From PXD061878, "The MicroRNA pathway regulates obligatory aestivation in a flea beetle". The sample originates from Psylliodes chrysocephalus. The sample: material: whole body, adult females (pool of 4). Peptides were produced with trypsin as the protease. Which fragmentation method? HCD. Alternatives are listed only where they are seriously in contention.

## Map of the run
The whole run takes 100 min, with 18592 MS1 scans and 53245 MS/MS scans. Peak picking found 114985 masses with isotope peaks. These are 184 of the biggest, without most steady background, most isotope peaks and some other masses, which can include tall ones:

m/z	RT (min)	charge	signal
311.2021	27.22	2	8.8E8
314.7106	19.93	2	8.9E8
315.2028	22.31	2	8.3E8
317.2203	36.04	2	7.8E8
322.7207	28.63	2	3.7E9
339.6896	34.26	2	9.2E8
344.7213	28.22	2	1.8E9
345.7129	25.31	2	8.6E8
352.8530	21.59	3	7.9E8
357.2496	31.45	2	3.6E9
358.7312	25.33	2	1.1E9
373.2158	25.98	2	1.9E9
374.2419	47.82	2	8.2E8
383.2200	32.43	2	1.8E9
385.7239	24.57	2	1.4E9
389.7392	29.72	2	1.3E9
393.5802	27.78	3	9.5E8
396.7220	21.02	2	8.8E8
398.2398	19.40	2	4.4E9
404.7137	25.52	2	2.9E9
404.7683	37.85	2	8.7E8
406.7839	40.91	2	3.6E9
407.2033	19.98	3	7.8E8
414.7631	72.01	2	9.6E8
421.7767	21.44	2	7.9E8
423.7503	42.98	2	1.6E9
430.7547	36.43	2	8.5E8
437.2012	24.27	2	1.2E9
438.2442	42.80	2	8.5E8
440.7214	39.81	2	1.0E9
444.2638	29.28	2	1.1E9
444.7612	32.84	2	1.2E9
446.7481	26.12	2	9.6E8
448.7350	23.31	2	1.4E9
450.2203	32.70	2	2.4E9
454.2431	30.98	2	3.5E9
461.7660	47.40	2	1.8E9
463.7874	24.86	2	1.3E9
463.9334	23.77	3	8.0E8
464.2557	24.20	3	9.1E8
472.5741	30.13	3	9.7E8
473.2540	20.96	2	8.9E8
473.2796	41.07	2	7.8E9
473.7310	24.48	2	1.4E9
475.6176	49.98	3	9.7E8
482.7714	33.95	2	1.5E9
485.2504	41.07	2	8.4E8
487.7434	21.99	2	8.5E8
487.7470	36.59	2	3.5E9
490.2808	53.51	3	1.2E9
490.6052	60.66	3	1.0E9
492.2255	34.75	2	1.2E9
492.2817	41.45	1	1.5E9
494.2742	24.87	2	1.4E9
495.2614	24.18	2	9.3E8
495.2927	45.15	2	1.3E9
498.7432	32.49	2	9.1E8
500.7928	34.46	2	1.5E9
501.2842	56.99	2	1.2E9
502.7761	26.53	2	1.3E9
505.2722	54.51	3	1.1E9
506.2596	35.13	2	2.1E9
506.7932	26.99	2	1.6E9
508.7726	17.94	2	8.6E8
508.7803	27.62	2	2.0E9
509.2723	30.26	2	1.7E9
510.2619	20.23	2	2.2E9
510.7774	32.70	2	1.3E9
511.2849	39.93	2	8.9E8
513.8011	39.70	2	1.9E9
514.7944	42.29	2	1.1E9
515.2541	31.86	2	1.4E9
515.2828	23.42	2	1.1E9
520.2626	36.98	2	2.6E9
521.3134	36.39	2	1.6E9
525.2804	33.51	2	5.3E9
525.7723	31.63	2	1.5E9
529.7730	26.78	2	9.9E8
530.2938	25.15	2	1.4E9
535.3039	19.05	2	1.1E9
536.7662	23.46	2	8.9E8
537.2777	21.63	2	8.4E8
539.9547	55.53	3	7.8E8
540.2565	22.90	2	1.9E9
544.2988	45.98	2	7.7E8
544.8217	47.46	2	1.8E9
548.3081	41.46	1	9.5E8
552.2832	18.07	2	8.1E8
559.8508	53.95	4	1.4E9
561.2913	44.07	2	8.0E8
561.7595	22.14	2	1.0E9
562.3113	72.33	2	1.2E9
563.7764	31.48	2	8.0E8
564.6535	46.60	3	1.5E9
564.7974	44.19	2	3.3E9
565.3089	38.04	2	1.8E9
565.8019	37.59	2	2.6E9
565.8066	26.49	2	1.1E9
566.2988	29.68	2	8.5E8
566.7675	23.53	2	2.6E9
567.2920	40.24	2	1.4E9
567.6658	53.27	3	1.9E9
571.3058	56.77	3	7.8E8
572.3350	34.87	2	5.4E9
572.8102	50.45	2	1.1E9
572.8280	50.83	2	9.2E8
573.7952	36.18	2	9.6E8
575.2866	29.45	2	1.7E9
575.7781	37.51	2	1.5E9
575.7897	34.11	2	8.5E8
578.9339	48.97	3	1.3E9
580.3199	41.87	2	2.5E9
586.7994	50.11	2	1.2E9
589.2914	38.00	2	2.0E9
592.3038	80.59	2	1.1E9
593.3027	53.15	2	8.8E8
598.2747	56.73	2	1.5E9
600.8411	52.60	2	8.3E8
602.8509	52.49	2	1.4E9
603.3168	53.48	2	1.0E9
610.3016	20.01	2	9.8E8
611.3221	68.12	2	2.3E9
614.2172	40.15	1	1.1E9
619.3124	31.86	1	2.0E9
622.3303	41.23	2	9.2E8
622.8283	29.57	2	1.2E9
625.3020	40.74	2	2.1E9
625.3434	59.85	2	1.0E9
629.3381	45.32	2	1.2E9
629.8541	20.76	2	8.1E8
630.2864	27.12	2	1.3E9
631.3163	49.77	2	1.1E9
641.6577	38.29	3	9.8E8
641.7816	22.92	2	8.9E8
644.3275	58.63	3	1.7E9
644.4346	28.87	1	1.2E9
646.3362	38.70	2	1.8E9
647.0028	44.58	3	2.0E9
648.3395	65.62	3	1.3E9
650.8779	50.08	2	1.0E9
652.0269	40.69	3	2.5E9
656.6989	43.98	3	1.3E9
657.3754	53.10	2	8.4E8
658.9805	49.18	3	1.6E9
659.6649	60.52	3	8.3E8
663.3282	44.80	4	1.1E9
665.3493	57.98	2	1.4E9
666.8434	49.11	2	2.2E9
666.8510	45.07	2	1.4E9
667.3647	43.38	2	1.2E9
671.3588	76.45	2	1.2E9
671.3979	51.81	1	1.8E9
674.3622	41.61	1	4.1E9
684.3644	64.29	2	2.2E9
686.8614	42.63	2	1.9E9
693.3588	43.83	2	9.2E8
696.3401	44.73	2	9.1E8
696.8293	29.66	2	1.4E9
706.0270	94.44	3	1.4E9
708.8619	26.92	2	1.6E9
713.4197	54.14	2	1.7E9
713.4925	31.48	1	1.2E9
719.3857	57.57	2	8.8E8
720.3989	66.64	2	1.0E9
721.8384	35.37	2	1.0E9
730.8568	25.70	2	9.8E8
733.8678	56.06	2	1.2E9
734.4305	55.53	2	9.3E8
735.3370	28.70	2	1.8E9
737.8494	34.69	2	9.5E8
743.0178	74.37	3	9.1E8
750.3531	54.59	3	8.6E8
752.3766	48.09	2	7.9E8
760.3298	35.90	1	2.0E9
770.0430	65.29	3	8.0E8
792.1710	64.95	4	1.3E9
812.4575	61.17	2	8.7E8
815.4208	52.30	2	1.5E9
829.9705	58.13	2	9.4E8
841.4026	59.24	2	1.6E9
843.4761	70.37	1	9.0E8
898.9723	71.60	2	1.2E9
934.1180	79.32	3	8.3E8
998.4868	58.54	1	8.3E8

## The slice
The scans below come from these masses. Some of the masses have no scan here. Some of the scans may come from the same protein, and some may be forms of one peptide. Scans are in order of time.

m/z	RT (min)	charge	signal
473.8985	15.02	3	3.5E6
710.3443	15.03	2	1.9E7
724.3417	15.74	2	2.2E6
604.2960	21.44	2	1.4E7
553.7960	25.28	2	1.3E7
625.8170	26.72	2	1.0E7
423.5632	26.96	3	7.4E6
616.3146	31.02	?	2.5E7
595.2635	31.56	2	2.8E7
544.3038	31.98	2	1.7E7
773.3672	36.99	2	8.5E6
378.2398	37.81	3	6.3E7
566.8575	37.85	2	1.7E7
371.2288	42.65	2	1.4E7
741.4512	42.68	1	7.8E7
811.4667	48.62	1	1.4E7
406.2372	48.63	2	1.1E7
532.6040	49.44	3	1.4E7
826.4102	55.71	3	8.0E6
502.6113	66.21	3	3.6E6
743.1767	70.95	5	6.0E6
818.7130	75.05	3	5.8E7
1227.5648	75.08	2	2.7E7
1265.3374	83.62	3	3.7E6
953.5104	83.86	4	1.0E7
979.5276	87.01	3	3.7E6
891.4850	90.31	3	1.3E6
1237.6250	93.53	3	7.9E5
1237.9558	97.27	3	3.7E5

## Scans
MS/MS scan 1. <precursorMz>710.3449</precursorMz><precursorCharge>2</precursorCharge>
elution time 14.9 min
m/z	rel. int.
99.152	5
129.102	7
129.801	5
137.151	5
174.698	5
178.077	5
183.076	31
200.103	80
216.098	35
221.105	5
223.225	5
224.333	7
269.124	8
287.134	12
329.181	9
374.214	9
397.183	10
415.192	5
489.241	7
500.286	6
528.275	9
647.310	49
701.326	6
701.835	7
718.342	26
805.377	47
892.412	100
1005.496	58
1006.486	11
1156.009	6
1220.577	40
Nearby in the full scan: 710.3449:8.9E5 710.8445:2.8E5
Ranking:
#1 AQSQLSSAGTDQAR: very high, 99%
What each peak is:
b2-NH3	183.076
b2	200.103
internal-QS	216.098
b3-H2O	269.124
b3	287.134
internal-SQL	329.181
y3	374.214
b4-H2O	397.183
b4	415.192
y4	489.241
b5	528.275
y6	647.310
p-H2O 2+	701.326
p-NH3 2+	701.835
y7	718.342
y8	805.377
y9	892.412
y10	1005.496
y12	1220.577

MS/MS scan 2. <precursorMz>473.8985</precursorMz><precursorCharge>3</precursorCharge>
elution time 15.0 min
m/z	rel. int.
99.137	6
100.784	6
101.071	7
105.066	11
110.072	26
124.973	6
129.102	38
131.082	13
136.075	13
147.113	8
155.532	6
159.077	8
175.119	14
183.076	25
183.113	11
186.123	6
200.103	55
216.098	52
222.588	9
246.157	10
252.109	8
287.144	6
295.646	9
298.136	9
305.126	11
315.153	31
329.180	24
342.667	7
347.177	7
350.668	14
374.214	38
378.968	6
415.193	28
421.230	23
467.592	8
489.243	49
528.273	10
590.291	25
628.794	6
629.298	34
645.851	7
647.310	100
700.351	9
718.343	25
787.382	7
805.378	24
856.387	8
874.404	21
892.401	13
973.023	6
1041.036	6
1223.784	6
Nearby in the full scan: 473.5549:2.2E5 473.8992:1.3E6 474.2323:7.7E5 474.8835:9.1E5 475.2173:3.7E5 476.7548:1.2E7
The same neutral mass as scan 1, at another charge and at about the same time. Recurring here: that scan's b4, b5, y3, y4, y6, y7, y8 and y9.
Ranking:
#1 AQSQLSSAGTDQAR: very high, 99%
What each peak is:
immonium Q	101.071
internal-SA-CO	131.082
internal-SA	159.077
y1	175.119
b2-NH3	183.076
b2	200.103
internal-QS	216.098
y2	246.157
y5 2+	295.646
y6-H2O 2+	315.153
internal-SQL	329.180
y7-H2O 2+	350.668
y3	374.214
b4	415.193
y4	489.243
b5	528.273
y5	590.291
y6-H2O	629.298
y6	647.310
y7-H2O	700.351
y7	718.343
y8-H2O	787.382
y8	805.378
y9-H2O	874.404
y9	892.401

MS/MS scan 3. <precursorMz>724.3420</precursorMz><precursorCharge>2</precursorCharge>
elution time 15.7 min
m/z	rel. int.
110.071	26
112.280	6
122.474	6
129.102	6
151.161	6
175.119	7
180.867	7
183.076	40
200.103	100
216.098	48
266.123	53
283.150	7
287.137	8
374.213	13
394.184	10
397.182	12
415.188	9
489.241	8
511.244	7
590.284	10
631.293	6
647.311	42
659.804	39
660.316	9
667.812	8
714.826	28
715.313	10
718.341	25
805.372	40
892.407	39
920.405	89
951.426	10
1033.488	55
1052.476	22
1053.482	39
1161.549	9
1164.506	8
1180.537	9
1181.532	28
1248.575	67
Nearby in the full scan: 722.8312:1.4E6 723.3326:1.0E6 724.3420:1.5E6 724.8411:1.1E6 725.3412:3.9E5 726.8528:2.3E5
Against scan 1, the neutral mass is about 27.99 Da heavier. Recurring here: that scan's b2, b3, b4, y3, y4, y6, y7 and y8. Shifted by that mass: scan 1's y9 to 920.405, y10 to 1033.488, y12 to 1248.575.
Ranking:
#1 AQSQLS(fo)SAGTDQAR: high, 90%
What each peak is:
y1	175.119
b2-NH3	183.076
b2	200.103
internal-QS	216.098
b3	287.137
y3	374.213
y8-H2O 2+	394.184
b4-H2O	397.182
b4	415.188
y4	489.241
b5-NH3	511.244
y5	590.284
y6	647.311
y7	718.341
y8	805.372
y9	920.405
y10	1033.488
y11	1161.549
y12	1248.575

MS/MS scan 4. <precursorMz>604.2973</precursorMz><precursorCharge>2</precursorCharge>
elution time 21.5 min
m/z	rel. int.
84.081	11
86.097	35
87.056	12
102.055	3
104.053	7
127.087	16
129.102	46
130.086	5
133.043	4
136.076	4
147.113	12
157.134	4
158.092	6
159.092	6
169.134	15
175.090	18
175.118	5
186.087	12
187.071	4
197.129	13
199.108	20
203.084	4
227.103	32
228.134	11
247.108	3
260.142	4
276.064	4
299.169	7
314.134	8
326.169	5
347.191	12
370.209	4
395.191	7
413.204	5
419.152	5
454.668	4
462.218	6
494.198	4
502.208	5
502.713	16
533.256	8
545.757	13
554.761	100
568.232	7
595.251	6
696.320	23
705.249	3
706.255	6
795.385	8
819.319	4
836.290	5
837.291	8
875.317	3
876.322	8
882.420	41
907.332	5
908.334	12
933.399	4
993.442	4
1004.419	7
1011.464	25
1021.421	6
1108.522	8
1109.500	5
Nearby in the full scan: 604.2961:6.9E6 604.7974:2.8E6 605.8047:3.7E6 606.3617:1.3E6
Ranking:
#1 VPESVYADAEK: very high, 99%
What each peak is:
immonium K-NH3	84.081
immonium E	102.055
y1-H2O	129.102
y1-NH3	130.086
immonium Y	136.076
y1	147.113
a2	169.134
internal-AD	187.071
b2	197.129
internal-PE-CO	199.108
internal-PE	227.103
internal-PES	314.134
b3	326.169
y3	347.191
b4-H2O	395.191
b4	413.204
y4	462.218
y5	533.256
y10-H2O 2+	545.757
y10 2+	554.761
y6	696.320
y7	795.385
y8	882.420
y9-H2O	993.442
y9	1011.464
y10	1108.522

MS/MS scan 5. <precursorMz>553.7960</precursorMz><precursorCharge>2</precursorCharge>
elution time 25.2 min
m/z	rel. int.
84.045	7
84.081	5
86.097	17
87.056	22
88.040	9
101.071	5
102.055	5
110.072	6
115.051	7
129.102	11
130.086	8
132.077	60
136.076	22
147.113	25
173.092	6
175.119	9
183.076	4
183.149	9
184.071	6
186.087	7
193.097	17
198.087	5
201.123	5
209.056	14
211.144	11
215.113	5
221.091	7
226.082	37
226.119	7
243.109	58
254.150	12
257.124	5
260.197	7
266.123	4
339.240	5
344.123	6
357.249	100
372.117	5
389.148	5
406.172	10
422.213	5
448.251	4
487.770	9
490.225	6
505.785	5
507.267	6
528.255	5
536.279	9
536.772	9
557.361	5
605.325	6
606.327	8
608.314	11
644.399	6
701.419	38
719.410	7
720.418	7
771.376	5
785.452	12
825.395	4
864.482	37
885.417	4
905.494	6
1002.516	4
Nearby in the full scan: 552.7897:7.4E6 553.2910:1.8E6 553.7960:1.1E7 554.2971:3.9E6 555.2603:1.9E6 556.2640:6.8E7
Ranking:
#1 NQYGSSIPLK: very high, 99%
What each peak is:
immonium Q-NH3	84.045
immonium K-NH3	84.081
immonium L/I	86.097
a1	87.056
immonium Q	101.071
y1-H2O	129.102
y1-NH3	130.086
immonium Y	136.076
y1	147.113
internal-IP-CO	183.149
internal-YG-CO	193.097
internal-SI	201.123
internal-IP	211.144
a2	215.113
internal-YG	221.091
b2-NH3	226.082
b2	243.109
y2	260.197
y3-H2O	339.240
y3	357.249
b3-NH3	389.148
b3	406.172
y9-H2O 2+	487.770
y5	557.361
y6	644.399
y7	701.419
y8	864.482

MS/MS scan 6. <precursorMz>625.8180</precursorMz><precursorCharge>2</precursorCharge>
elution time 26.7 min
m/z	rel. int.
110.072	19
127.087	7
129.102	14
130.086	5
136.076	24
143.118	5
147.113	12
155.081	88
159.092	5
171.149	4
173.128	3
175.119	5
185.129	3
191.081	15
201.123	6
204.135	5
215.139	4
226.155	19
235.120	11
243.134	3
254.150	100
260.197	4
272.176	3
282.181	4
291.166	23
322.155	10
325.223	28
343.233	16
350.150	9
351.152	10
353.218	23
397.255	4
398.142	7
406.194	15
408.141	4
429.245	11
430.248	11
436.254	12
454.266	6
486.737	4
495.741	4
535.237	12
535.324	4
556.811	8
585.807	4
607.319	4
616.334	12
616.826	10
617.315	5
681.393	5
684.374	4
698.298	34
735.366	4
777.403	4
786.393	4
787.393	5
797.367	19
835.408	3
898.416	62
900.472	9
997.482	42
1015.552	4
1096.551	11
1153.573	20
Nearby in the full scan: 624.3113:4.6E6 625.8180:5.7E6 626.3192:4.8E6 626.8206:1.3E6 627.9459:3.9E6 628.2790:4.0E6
Ranking:
#1 PGVVTVYEDSGK: very high, 99%
What each peak is:
a2	127.087
y1-H2O	129.102
y1-NH3	130.086
immonium Y	136.076
y1	147.113
b2	155.081
internal-VT-CO	173.128
internal-VT	201.123
y2	204.135
a3	226.155
b3	254.150
y3	291.166
a4	325.223
b4	353.218
y4	406.194
internal-YED	408.141
b5-H2O	436.254
b5	454.266
y5	535.237
b6-H2O	535.324
y6	698.298
y7	797.367
y8	898.416
y9	997.482
y10	1096.551
y11	1153.573

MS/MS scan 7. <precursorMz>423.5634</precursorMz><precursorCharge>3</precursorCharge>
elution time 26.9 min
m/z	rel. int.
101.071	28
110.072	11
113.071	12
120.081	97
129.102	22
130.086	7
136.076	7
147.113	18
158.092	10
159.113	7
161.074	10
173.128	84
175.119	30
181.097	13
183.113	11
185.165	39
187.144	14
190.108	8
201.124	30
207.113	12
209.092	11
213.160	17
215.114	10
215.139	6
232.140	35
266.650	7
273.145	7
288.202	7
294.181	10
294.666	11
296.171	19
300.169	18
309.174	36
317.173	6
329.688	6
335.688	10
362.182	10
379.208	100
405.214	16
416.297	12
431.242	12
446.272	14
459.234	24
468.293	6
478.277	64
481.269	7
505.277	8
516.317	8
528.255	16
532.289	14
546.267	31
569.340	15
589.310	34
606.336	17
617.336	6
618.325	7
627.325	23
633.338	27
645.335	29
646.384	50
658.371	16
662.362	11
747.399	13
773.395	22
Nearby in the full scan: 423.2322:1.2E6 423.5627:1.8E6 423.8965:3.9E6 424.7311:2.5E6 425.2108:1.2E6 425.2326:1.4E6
Ranking:
#1 EPIHSVQVFGR: very high, 99%
What each peak is:
immonium Q	101.071
immonium H	110.072
immonium F	120.081
y1-NH3	158.092
y1	175.119
y3 2+	190.108
b2-H2O	209.092
y2-NH3	215.114
y2	232.140
y3-NH3	362.182
y3	379.208
b4-H2O	459.234
y4	478.277
b5-H2O	546.267
y5-NH3	589.310
y5	606.336
b6-H2O	645.335
internal-PIHSVQ	662.362
b7-H2O	773.395

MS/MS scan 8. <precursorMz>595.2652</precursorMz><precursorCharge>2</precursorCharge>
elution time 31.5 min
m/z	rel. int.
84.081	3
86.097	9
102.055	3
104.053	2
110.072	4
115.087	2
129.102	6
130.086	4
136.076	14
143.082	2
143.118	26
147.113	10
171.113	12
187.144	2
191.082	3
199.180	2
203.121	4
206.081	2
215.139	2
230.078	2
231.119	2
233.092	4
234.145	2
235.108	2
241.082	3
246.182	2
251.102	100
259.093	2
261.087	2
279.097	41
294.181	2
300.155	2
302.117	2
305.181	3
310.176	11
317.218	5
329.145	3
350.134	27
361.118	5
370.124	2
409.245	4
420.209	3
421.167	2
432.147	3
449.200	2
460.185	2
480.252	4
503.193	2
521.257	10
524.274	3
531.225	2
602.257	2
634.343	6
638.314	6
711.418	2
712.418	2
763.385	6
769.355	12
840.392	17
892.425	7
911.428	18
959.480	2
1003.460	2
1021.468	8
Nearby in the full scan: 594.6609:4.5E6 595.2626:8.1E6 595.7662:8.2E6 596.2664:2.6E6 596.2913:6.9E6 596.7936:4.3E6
Ranking:
#1 DYAAMNDVYK: very high, 99%
What each peak is:
immonium K-NH3	84.081
immonium M	104.053
internal-AA-CO	115.087
y1-H2O	129.102
y1-NH3	130.086
immonium Y	136.076
internal-AA	143.082
y1	147.113
internal-ND	230.078
internal-YA	235.108
a2	251.102
b2-H2O	261.087
b2	279.097
y2	310.176
internal-NDV	329.145
b3	350.134
internal-MND	361.118
y3	409.245
b4	421.167
internal-MNDV	460.185
y4	524.274
y5	638.314
y6	769.355
y7	840.392
y8	911.428

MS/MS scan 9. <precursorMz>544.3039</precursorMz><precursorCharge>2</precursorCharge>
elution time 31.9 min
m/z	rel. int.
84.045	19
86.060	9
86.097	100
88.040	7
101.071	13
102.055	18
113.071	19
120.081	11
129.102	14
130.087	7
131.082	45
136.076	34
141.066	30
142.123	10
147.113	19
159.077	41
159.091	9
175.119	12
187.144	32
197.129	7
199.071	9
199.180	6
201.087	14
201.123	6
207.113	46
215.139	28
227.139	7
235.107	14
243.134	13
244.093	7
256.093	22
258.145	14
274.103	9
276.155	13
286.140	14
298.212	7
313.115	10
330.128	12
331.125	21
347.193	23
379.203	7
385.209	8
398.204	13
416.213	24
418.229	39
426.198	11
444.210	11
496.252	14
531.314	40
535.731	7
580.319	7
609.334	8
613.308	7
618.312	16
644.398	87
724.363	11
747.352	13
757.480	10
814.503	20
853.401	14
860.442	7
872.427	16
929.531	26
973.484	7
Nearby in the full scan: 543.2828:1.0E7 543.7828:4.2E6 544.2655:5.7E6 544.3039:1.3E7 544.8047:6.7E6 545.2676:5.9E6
Ranking:
#1 GTDGIILAAEK: very high, 99%
What each peak is:
immonium E-H2O	84.045
immonium L/I	86.097
immonium D	88.040
immonium E	102.055
y1-H2O	129.102
y1-NH3	130.087
a2	131.082
b2-H2O	141.066
y1	147.113
b2	159.077
internal-AE	201.087
b3-H2O	256.093
y2-H2O	258.145
b3	274.103
y2	276.155
internal-DGI	286.140
internal-ILA	298.212
b4-H2O	313.115
b4	331.125
y3	347.193
internal-LAAE	385.209
a5	416.213
y4	418.229
b5-H2O	426.198
b5	444.210
y5	531.314
y6	644.398
y7	757.480
y8	814.503
y9	929.531

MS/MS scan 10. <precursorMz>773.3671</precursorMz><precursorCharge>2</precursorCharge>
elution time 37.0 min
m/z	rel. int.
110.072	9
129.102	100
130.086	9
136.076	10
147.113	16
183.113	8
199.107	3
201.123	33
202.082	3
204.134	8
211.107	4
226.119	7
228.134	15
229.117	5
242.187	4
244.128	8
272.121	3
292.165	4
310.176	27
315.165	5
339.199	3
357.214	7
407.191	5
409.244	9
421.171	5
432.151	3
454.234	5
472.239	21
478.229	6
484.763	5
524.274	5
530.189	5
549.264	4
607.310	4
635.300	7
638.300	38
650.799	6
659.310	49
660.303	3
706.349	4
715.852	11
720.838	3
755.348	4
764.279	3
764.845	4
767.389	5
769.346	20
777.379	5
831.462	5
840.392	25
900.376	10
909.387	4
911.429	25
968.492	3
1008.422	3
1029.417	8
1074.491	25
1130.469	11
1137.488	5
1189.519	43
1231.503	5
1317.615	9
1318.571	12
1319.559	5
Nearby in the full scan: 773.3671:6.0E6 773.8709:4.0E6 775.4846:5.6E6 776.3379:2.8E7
Relative to scan 8, this peptide measures about 356.20 Da heavier. The peaks in common include scan 8's y1, y2, y3, y4, y7 and y8. Shifted by that mass: scan 8's b2 to 635.300 (b5 here), b4 to 777.379 (b7 here).
Ranking:
#1 DIKDYAAMNDVYK: very high, 99%
What each peak is:
y1-H2O	129.102
y1-NH3	130.086
immonium Y	136.076
y1	147.113
a2	201.123
b2-H2O	211.107
b2	229.117
internal-IK	242.187
internal-KD	244.128
y2-H2O	292.165
y2	310.176
b3-H2O	339.199
b3	357.214
internal-KDY	407.191
y3	409.244
internal-DYAA	421.171
internal-AMND	432.151
b4-H2O	454.234
b4	472.239
internal-KDYA	478.229
y4	524.274
a5	607.310
b5	635.300
y11-NH3 2+	650.799
y11 2+	659.310
y12 2+	715.852
b7	777.379
y7	840.392
y8	911.429
y9	1074.491
b10	1137.488
y10	1189.519
y11	1317.615

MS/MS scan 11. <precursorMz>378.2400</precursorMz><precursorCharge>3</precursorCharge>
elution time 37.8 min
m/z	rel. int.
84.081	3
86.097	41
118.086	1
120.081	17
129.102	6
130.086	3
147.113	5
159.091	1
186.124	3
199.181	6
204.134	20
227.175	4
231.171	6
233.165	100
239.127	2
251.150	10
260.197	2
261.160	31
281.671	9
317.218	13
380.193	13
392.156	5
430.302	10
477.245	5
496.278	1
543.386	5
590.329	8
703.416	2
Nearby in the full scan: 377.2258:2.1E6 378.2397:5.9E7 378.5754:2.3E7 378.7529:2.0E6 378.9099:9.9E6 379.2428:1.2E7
Ranking:
#1 LHEPILLLGK: very high, 99%
What each peak is:
immonium K-NH3	84.081
immonium L/I	86.097
y1-H2O	129.102
y1-NH3	130.086
y1	147.113
y2-H2O	186.124
internal-IL-CO	199.181
y2	204.134
internal-IL	227.175
b4 2+	239.127
b2	251.150
y3	317.218
b3	380.193
y4	430.302
b4	477.245
y5	543.386
b5	590.329
b6	703.416

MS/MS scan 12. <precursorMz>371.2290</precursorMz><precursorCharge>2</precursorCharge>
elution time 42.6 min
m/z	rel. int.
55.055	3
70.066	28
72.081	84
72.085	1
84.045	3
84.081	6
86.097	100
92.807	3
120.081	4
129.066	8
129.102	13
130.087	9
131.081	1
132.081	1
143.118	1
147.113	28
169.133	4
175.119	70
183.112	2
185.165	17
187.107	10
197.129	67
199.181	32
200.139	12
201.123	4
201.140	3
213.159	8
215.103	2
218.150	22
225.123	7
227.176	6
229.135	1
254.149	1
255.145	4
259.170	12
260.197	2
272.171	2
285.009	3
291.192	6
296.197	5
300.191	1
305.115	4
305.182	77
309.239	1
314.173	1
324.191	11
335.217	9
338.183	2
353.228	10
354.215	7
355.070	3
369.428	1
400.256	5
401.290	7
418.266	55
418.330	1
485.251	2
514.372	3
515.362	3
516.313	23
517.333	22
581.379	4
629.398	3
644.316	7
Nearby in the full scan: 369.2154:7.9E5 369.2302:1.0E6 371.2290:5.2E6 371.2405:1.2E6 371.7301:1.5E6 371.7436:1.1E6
Ranking:
#1 (pyro)-QIVLSAK: very high, 99%
What each peak is:
immonium V	72.081
a1	84.045
immonium K-NH3	84.081
immonium L/I	86.097
y1-H2O	129.102
y1-NH3	130.087
y1	147.113
internal-IV-CO	185.165
a2	197.129
y2-H2O	200.139
y2-NH3	201.123
internal-IV	213.159
y2	218.150
b2	225.123
y5 2+	259.170
a3	296.197
internal-VLS	300.191
y3	305.182
b3	324.191
y4-H2O	400.256
y4	418.266
y5	517.333

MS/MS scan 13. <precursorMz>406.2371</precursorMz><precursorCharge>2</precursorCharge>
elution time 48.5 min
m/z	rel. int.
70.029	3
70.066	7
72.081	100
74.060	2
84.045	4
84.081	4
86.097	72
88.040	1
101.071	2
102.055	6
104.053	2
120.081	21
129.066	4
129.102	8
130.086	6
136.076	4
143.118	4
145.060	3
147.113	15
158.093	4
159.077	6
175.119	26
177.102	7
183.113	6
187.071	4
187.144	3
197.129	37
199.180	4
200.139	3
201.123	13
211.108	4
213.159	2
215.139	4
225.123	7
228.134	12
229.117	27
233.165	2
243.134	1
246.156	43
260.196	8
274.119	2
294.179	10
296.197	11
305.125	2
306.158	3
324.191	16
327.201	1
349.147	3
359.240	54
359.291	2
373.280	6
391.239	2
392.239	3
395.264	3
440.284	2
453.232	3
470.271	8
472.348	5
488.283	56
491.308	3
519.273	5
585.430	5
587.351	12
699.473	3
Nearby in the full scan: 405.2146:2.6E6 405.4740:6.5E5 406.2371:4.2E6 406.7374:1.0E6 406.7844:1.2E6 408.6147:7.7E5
Ranking:
#1 (pyro)-QIVEIAR: very high, 98%
What each peak is:
immonium V	72.081
a1	84.045
immonium L/I	86.097
immonium Q	101.071
immonium E	102.055
y1-NH3	158.093
y1	175.119
a2	197.129
internal-VE-CO	201.123
internal-VE-H2O	211.108
internal-IV	213.159
internal-EI-CO	215.139
b2	225.123
internal-VE	229.117
internal-EI	243.134
y2	246.156
y5 2+	294.179
a3	296.197
b3	324.191
y3	359.240
b4	453.232
y4-H2O	470.271
y4	488.283
y5	587.351

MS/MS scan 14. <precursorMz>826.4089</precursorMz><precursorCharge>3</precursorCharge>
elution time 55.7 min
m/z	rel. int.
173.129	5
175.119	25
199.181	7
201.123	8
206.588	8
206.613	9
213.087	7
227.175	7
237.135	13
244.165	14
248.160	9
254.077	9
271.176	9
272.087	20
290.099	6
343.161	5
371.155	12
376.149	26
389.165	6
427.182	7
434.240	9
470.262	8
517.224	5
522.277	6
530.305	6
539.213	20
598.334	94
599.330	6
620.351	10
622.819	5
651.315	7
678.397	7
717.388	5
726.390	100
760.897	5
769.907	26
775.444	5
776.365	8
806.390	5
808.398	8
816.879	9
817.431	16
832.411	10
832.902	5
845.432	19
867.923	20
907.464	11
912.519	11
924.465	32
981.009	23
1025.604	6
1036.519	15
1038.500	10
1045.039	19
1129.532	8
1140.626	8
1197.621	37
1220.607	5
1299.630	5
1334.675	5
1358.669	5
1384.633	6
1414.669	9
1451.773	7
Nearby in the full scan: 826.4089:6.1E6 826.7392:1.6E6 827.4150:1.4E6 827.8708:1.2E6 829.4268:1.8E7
Ranking:
#1 DSSVQILAEEAHPVENLDVNAAR: high, 90%
What each peak is:
y1	175.119
b3-H2O	272.087
b3	290.099
internal-VEN	343.161
b4-H2O	371.155
b4	389.165
b5	517.224
y5	530.305
y15 2+	832.411
y16 2+	867.923
y17 2+	924.465
y18 2+	981.009
y19-NH3 2+	1036.519
y19 2+	1045.039
y11	1197.621
y12	1334.675

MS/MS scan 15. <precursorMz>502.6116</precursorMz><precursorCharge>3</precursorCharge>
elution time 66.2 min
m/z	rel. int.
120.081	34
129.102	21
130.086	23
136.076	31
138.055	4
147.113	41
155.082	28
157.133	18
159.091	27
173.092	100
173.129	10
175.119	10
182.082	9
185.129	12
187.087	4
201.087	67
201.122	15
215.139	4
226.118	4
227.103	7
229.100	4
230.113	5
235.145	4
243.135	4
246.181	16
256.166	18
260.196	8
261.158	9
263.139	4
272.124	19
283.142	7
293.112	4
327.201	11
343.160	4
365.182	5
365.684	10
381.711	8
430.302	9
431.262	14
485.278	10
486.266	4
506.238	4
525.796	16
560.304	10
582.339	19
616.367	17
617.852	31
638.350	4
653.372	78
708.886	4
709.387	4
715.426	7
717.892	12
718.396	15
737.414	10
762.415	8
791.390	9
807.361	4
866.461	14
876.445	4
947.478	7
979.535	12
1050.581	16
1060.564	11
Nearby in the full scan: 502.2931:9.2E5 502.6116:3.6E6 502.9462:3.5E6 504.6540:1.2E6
Ranking:
#1 AEAAIAIEVGEALVK + a sodium ion in place of a proton (+21.982 Da) (site open): high, 90%
What each peak is:
y1-H2O	129.102
y1-NH3	130.086
y1	147.113
internal-AI-CO	157.133
a2	173.092
internal-AI	185.129
b2	201.087
y2	246.181
internal-AAI	256.166
b3	272.124
internal-AAIA	327.201
b4	343.160
y4	430.302
y10 2+	525.796
y11 2+	582.339
y6	616.367
y12 2+	617.852
y13 2+	653.372
y14-H2O 2+	708.886
y14-NH3 2+	709.387
y7	715.426
y14 2+	717.892
y14 2+ iso1	718.396
b8	791.390
y8	866.461
b10	947.478
y9	979.535
y10	1050.581

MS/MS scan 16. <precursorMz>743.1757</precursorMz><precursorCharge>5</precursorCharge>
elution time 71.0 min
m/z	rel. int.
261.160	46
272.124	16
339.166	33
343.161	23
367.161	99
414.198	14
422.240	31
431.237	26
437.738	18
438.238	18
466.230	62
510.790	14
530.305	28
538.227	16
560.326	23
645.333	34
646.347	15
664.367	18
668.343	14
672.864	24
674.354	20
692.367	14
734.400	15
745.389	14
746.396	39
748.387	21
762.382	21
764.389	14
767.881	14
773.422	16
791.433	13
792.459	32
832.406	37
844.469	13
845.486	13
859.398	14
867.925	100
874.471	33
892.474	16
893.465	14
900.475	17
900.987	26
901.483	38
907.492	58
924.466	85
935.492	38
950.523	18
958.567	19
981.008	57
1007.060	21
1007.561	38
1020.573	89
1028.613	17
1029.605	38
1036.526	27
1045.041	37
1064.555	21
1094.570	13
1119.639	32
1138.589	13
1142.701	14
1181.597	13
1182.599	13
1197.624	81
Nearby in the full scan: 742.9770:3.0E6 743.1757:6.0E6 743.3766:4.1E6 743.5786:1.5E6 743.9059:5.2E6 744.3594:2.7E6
Ranking:
#1 IFVSSGTVTINDDSSVQILAEEAHPVENLDVNAAR selected as M+1: moderate, 80%
#2 IFVSSGTVTIN(deam)DDSSVQILAEEAHPVENLDVNAAR: very low, 10%
The extra dalton could be deamidation or an isotope peak.
What each peak is for the leading candidate:
b2	261.160
internal-IND	343.161
y4	431.237
y5	530.305
y6	645.333
a7	664.367
b7-H2O	674.354
b7	692.367
y14 2+	767.881
b8-H2O	773.422
b8	791.433
y15 2+	832.406
y16 2+	867.925
b9-H2O	874.471
b9	892.474
y17 2+	924.466
y18 2+	981.008
y19-NH3 2+	1036.526
y19 2+	1045.041
y20 2+	1094.570
y22 2+	1181.597
y11	1197.624

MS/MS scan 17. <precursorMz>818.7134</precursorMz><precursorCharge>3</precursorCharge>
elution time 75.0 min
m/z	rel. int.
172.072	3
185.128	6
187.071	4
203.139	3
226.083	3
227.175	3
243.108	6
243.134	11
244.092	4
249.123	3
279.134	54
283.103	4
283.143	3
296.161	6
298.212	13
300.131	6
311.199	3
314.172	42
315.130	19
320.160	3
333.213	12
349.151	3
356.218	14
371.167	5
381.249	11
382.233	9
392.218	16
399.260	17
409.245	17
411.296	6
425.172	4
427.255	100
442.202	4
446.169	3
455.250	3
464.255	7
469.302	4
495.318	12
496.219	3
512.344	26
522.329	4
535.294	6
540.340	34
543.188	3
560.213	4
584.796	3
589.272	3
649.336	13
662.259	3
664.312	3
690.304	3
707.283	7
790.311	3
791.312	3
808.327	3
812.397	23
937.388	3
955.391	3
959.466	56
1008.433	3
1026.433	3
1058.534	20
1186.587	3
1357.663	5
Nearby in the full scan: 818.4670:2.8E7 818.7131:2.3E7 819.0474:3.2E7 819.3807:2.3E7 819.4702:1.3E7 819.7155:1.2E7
Ranking:
#1 ADQMNFTFAAGNQVFYNAMSVK: very high, 99%
What each peak is:
b2	187.071
internal-AGN	243.108
internal-GNQ	300.131
b3	315.130
internal-TFA	320.160
y3	333.213
internal-YNA	349.151
internal-AGNQ	371.167
b4	446.169
y4	464.255
internal-FYNA	496.219
y5	535.294
b5-NH3	543.188
b5	560.213
y10-H2O 2+	584.796
y6	649.336
b6	707.283
b7-H2O	790.311
b7-NH3	791.312
b7	808.327
y7	812.397
b8-H2O	937.388
b8	955.391
y8	959.466
b9-H2O	1008.433
b9	1026.433
y9	1058.534
y10	1186.587
y12	1357.663

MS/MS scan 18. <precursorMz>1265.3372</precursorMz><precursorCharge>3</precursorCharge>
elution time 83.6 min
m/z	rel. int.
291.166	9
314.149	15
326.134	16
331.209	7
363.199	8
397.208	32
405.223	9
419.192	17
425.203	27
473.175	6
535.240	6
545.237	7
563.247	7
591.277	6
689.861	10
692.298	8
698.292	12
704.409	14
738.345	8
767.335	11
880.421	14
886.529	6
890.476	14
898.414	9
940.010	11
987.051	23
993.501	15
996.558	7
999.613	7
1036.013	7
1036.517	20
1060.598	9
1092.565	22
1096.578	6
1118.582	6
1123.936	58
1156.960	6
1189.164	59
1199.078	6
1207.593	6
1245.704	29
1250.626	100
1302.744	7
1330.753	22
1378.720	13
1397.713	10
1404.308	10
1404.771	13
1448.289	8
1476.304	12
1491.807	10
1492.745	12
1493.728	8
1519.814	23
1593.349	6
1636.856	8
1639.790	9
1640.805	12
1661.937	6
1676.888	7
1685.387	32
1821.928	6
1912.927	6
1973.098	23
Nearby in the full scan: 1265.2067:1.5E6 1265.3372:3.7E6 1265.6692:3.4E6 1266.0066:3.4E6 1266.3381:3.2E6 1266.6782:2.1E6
Compared with scan 6, the neutral mass is about 2543.37 Da heavier. Recurring here: that scan's y3, y5, y6 and y8.
Ranking:
#1 (pyro)-QVDVPSFSGSFGILPAHVPTLAVLKPGVVTVYEDSGK: very high, 99%
What each peak is:
y3	291.166
b3	326.134
a4	397.208
internal-PAHV	405.223
internal-PSFS	419.192
b4	425.203
y5	535.240
internal-PSFSGS	563.247
b6-H2O	591.277
y13 2+	689.861
y6	698.292
b7-H2O	738.345
y8-H2O	880.421
y8	898.414
y19 2+	987.051
y34 3+	1156.960
y23 2+	1189.164
y24 2+	1245.704
y12	1250.626
y26 2+	1330.753
y13	1378.720
y27 2+	1404.308
y29 2+	1476.304
y14	1491.807
y30 2+	1519.814
y31 2+	1593.349
y32 2+	1636.856
y16	1661.937
y33-NH3 2+	1676.888
y33 2+	1685.387
b18	1821.928
y19	1973.098

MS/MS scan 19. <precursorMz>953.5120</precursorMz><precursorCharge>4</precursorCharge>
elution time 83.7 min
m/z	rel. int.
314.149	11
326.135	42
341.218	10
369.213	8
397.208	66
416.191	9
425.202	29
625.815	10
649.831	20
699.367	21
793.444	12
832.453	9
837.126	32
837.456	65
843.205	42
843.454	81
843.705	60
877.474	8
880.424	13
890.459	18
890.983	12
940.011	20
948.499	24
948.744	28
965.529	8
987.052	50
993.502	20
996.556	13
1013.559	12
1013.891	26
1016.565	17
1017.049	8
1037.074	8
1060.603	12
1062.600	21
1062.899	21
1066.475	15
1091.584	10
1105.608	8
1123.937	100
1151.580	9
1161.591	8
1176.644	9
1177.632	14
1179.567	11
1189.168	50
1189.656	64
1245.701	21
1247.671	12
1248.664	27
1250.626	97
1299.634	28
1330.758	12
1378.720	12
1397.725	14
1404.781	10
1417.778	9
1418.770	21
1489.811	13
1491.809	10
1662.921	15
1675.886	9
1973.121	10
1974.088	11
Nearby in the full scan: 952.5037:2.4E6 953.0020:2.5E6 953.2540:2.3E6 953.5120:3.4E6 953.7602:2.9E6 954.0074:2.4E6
Relative to scan 18, this peptide measures about 17.03 Da heavier. Shared peaks include that scan's y12, y13, y14, y19, y19 2+, y23 2+, y24 2+ and y26 2+.
Ranking:
#1 QVDVPSFSGSFGILPAHVPTLAVLKPGVVTVYEDSGK: high, 90%
What each peak is:
b3-NH3	326.135
b4-NH3	425.202
y12 2+	625.815
y28 3+	965.529
y19 2+	987.052
y30 3+	1013.559
y30 3+ iso1	1013.891
y32 3+	1091.584
y33 3+	1123.937
y23 2+	1189.168
y24 2+	1245.701
y12	1250.626
y26 2+	1330.758
y13	1378.720
y14	1491.809
y19	1973.121

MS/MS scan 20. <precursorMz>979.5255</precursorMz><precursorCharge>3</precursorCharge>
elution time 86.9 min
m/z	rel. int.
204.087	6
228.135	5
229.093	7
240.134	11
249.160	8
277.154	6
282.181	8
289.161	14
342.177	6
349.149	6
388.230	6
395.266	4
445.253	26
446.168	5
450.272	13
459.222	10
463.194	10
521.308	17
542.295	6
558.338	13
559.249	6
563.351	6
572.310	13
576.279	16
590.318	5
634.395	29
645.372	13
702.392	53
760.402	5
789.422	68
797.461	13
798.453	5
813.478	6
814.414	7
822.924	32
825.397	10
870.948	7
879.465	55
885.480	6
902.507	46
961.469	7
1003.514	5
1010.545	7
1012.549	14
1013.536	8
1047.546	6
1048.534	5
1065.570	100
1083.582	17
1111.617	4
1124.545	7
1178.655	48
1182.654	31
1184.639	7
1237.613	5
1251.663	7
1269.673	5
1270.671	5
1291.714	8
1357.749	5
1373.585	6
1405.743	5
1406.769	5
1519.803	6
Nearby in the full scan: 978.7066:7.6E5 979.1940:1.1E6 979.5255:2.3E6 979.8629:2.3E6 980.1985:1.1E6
Ranking:
#1 APAPLAIYSQAVSFNNLIYLSGSLGVNR selected as M+1: very high, 98%
What each peak is:
internal-NL	228.135
internal-NN	229.093
b3	240.134
internal-IY-CO	249.160
internal-IY	277.154
internal-APL	282.181
y2	289.161
internal-NNL	342.177
internal-SFN	349.149
y3	388.230
internal-PLAI	395.266
y4	445.253
b5	450.272
internal-SFNN	463.194
b6	521.308
y5	558.338
b7	634.395
y6	645.372
y7	702.392
y8	789.422
b8	797.461
y9-NH3	885.480
y9	902.507
b10	1012.549
y10-H2O	1047.546
y10-NH3	1048.534
y10	1065.570
b11	1083.582
y11	1178.655
b12	1182.654
b13-H2O	1251.663
b13	1269.673
b13 iso1	1270.671

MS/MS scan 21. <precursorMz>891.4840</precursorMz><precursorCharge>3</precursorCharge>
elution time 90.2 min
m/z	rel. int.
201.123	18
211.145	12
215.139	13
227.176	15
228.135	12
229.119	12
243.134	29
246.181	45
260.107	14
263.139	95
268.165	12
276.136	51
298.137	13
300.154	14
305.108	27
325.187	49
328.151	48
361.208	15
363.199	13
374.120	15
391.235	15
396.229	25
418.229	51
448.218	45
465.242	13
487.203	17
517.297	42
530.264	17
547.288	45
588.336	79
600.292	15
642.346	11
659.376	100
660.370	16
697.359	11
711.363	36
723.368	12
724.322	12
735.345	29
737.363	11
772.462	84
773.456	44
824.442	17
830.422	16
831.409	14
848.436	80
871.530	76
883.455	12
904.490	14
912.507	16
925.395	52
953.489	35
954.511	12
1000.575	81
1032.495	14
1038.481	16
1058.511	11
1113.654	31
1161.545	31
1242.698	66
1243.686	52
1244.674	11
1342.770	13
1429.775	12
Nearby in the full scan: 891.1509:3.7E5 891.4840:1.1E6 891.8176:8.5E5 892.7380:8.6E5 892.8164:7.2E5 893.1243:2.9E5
Ranking:
#1 TAFQVGMLPLNASVEIEVIAAVGDVK selected as M+1: very high, 98%
What each peak is:
internal-VE-CO	201.123
internal-LP	211.145
internal-EI-CO	215.139
internal-QV	228.135
internal-VE	229.119
internal-EI	243.134
y2	246.181
internal-FQ	276.136
internal-PLN	325.187
y3	361.208
y4	418.229
b4	448.218
y5	517.297
b5-NH3	530.264
b5	547.288
y6	588.336
y7-NH3	642.346
y7	659.376
b7	735.345
y8	772.462
b8-H2O	830.422
b8-NH3	831.409
b8	848.436
y9	871.530
y18 2+	912.507
y10	1000.575
y11	1113.654
y12	1242.698
b14	1429.775

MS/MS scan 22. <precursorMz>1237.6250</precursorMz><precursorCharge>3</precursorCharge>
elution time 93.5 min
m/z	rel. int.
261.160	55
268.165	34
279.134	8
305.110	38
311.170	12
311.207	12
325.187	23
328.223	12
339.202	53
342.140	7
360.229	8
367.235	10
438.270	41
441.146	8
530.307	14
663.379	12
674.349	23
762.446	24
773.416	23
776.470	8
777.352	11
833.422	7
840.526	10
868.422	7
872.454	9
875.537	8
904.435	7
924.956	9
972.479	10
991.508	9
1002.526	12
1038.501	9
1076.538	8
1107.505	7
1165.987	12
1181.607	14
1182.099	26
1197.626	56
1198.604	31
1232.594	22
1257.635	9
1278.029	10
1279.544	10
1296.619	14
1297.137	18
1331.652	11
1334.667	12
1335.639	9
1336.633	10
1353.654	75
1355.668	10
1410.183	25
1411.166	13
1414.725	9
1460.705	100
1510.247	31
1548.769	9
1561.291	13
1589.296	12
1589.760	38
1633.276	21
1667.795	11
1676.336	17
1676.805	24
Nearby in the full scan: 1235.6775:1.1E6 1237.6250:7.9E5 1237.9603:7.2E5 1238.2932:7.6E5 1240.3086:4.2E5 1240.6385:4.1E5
Against scan 14, the neutral mass is about 1233.65 Da heavier. Recurring here: scan 14's y5, y11 and y12.
Ranking:
#1 IFVSSGTVTINDDSSVQILAEEAHPVENLDVNAAR: high, 90%
What each peak is:
b2	261.160
b3	360.229
y5	530.307
b7-H2O	674.349
b8-H2O	773.416
y8	872.454
y18-NH3 2+	972.479
y22 2+	1181.607
y22 2+ iso1	1182.099
y11	1197.626
b24 2+	1257.635
y24 2+	1296.619
b25-H2O 2+	1297.137
b13-H2O	1331.652
y12	1334.667
y25 2+	1353.654
b26 2+	1355.668
y26 2+	1410.183
y27 2+	1460.705
y28 2+	1510.247
y30 2+	1589.296
y32-NH3 2+	1667.795
y32 2+	1676.336

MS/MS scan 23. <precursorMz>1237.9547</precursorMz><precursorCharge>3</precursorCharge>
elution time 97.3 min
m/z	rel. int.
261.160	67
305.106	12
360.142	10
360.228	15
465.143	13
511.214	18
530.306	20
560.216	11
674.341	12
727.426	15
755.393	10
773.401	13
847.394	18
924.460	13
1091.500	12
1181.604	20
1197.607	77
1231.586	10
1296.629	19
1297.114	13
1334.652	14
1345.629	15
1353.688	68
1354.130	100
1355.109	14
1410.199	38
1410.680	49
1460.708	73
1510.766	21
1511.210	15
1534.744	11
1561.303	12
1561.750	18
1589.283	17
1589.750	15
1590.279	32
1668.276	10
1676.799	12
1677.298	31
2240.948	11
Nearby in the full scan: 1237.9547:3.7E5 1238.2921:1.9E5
Ranking:
#1 IFVSSGTVTINDDSSVQILAEEAHPVENLDVNAAR selected as M+1: low, 60%
#2 IFVSSGTVTIN(deam)DDSSVQILAEEAHPVENLDVNAAR: very low, 25%
The extra dalton could be deamidation or an isotope peak.
What each peak is for the leading candidate:
b2	261.160
b3	360.228
y5	530.306
b7-H2O	674.341
y17 2+	924.460
y22 2+	1181.604
y11	1197.607
y24 2+	1296.629
y26 2+	1410.199
y27 2+	1460.708
y14	1534.744
y30 2+	1589.283

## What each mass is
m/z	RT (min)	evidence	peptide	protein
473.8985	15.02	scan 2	AQSQLSSAGTDQAR	ATP synthase F(1) complex subunit delta, mitochondrial (A0A9P0CQA7)
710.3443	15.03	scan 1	AQSQLSSAGTDQAR	ATP synthase F(1) complex subunit delta, mitochondrial (A0A9P0CQA7)
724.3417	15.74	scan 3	AQSQLS(fo)SAGTDQAR	ATP synthase F(1) complex subunit delta, mitochondrial (A0A9P0CQA7)
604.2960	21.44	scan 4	VPESVYADAEK	Proteasome subunit alpha type (A0A9P0CDY8)
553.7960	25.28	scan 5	NQYGSSIPLK	Proteasome subunit alpha type (A0A9P0CDY8)
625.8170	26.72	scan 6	PGVVTVYEDSGK	ATP synthase F(1) complex subunit delta, mitochondrial (A0A9P0CQA7)
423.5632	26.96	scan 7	EPIHSVQVFGR	Small ribosomal subunit protein uS9 (A0A9P0G587)
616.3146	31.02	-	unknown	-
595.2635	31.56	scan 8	DYAAMNDVYK	Uncharacterized protein (A0A9P0D7K9)
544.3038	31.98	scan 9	GTDGIILAAEK	Proteasome subunit alpha type (A0A9P0CDY8)
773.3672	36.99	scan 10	DIKDYAAMNDVYK	Uncharacterized protein (A0A9P0D7K9)
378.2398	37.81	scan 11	LHEPILLLGK	Small ribosomal subunit protein uS9 (A0A9P0G587)
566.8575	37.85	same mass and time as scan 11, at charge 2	LHEPILLLGK	Small ribosomal subunit protein uS9 (A0A9P0G587)
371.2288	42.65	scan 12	(pyro)-QIVLSAK	Uncharacterized protein (A0A9P0D7K9)
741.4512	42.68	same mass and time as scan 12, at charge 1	(pyro)-QIVLSAK	Uncharacterized protein (A0A9P0D7K9)
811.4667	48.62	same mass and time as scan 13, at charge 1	(pyro)-QIVEIAR	Proteasome subunit alpha type (A0A9P0CDY8)
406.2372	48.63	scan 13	(pyro)-QIVEIAR	Proteasome subunit alpha type (A0A9P0CDY8)
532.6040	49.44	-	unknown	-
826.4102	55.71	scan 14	DSSVQILAEEAHPVENLDVNAAR	ATP synthase F(1) complex subunit delta, mitochondrial (A0A9P0CQA7)
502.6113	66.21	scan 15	AEAAIAIEVGEALVK with a sodium ion in place of a proton (+21.982 Da) (unlocalised)	ATP synthase F(1) complex subunit delta, mitochondrial (A0A9P0CQA7)
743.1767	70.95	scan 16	IFVSSGTVTINDDSSVQILAEEAHPVENLDVNAAR selected as M+1 (uncertain)	ATP synthase F(1) complex subunit delta, mitochondrial (A0A9P0CQA7)
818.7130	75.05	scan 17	ADQMNFTFAAGNQVFYNAMSVK	ATP synthase F(1) complex subunit delta, mitochondrial (A0A9P0CQA7)
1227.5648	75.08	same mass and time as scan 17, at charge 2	ADQMNFTFAAGNQVFYNAMSVK	ATP synthase F(1) complex subunit delta, mitochondrial (A0A9P0CQA7)
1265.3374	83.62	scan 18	(pyro)-QVDVPSFSGSFGILPAHVPTLAVLKPGVVTVYEDSGK	ATP synthase F(1) complex subunit delta, mitochondrial (A0A9P0CQA7)
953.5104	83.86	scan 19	QVDVPSFSGSFGILPAHVPTLAVLKPGVVTVYEDSGK	ATP synthase F(1) complex subunit delta, mitochondrial (A0A9P0CQA7)
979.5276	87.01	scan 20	APAPLAIYSQAVSFNNLIYLSGSLGVNR selected as M+1	Uncharacterized protein (A0A9P0D7K9)
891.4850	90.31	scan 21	TAFQVGMLPLNASVEIEVIAAVGDVK selected as M+1	Uncharacterized protein (A0A9P0D7K9)
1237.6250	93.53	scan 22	IFVSSGTVTINDDSSVQILAEEAHPVENLDVNAAR	ATP synthase F(1) complex subunit delta, mitochondrial (A0A9P0CQA7)
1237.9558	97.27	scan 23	IFVSSGTVTINDDSSVQILAEEAHPVENLDVNAAR selected as M+1 (uncertain)	ATP synthase F(1) complex subunit delta, mitochondrial (A0A9P0CQA7)

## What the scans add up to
- Scans 1, 2, 3, 6, 14, 15, 16, 17, 18, 19, 22 and 23: 7 peptides of ATP synthase F(1) complex subunit delta, mitochondrial (PSYICH_LOCUS3320, A0A9P0CQA7). These scans cover residues 25-83, 87-121 and 127-155 of its 158 residues.
- Scans 4, 5, 9 and 13: 4 peptides of Proteasome subunit alpha type (PSYICH_LOCUS2210, A0A9P0CDY8). These scans cover residues 42-52, 87-93, 101-110 and 227-237 of its 254 residues.
- Scans 7 and 11: 2 peptides of Small ribosomal subunit protein uS9 (PSYICH_LOCUS1641, A0A9P0G587). These scans cover residues 11-21 and 57-66 of its 152 residues.
- Scans 8, 10, 12, 20 and 21: 5 peptides of Uncharacterized protein (PSYICH_LOCUS15705, A0A9P0D7K9). These scans cover residues 7-41, 85-97 and 108-133 of its 137 residues.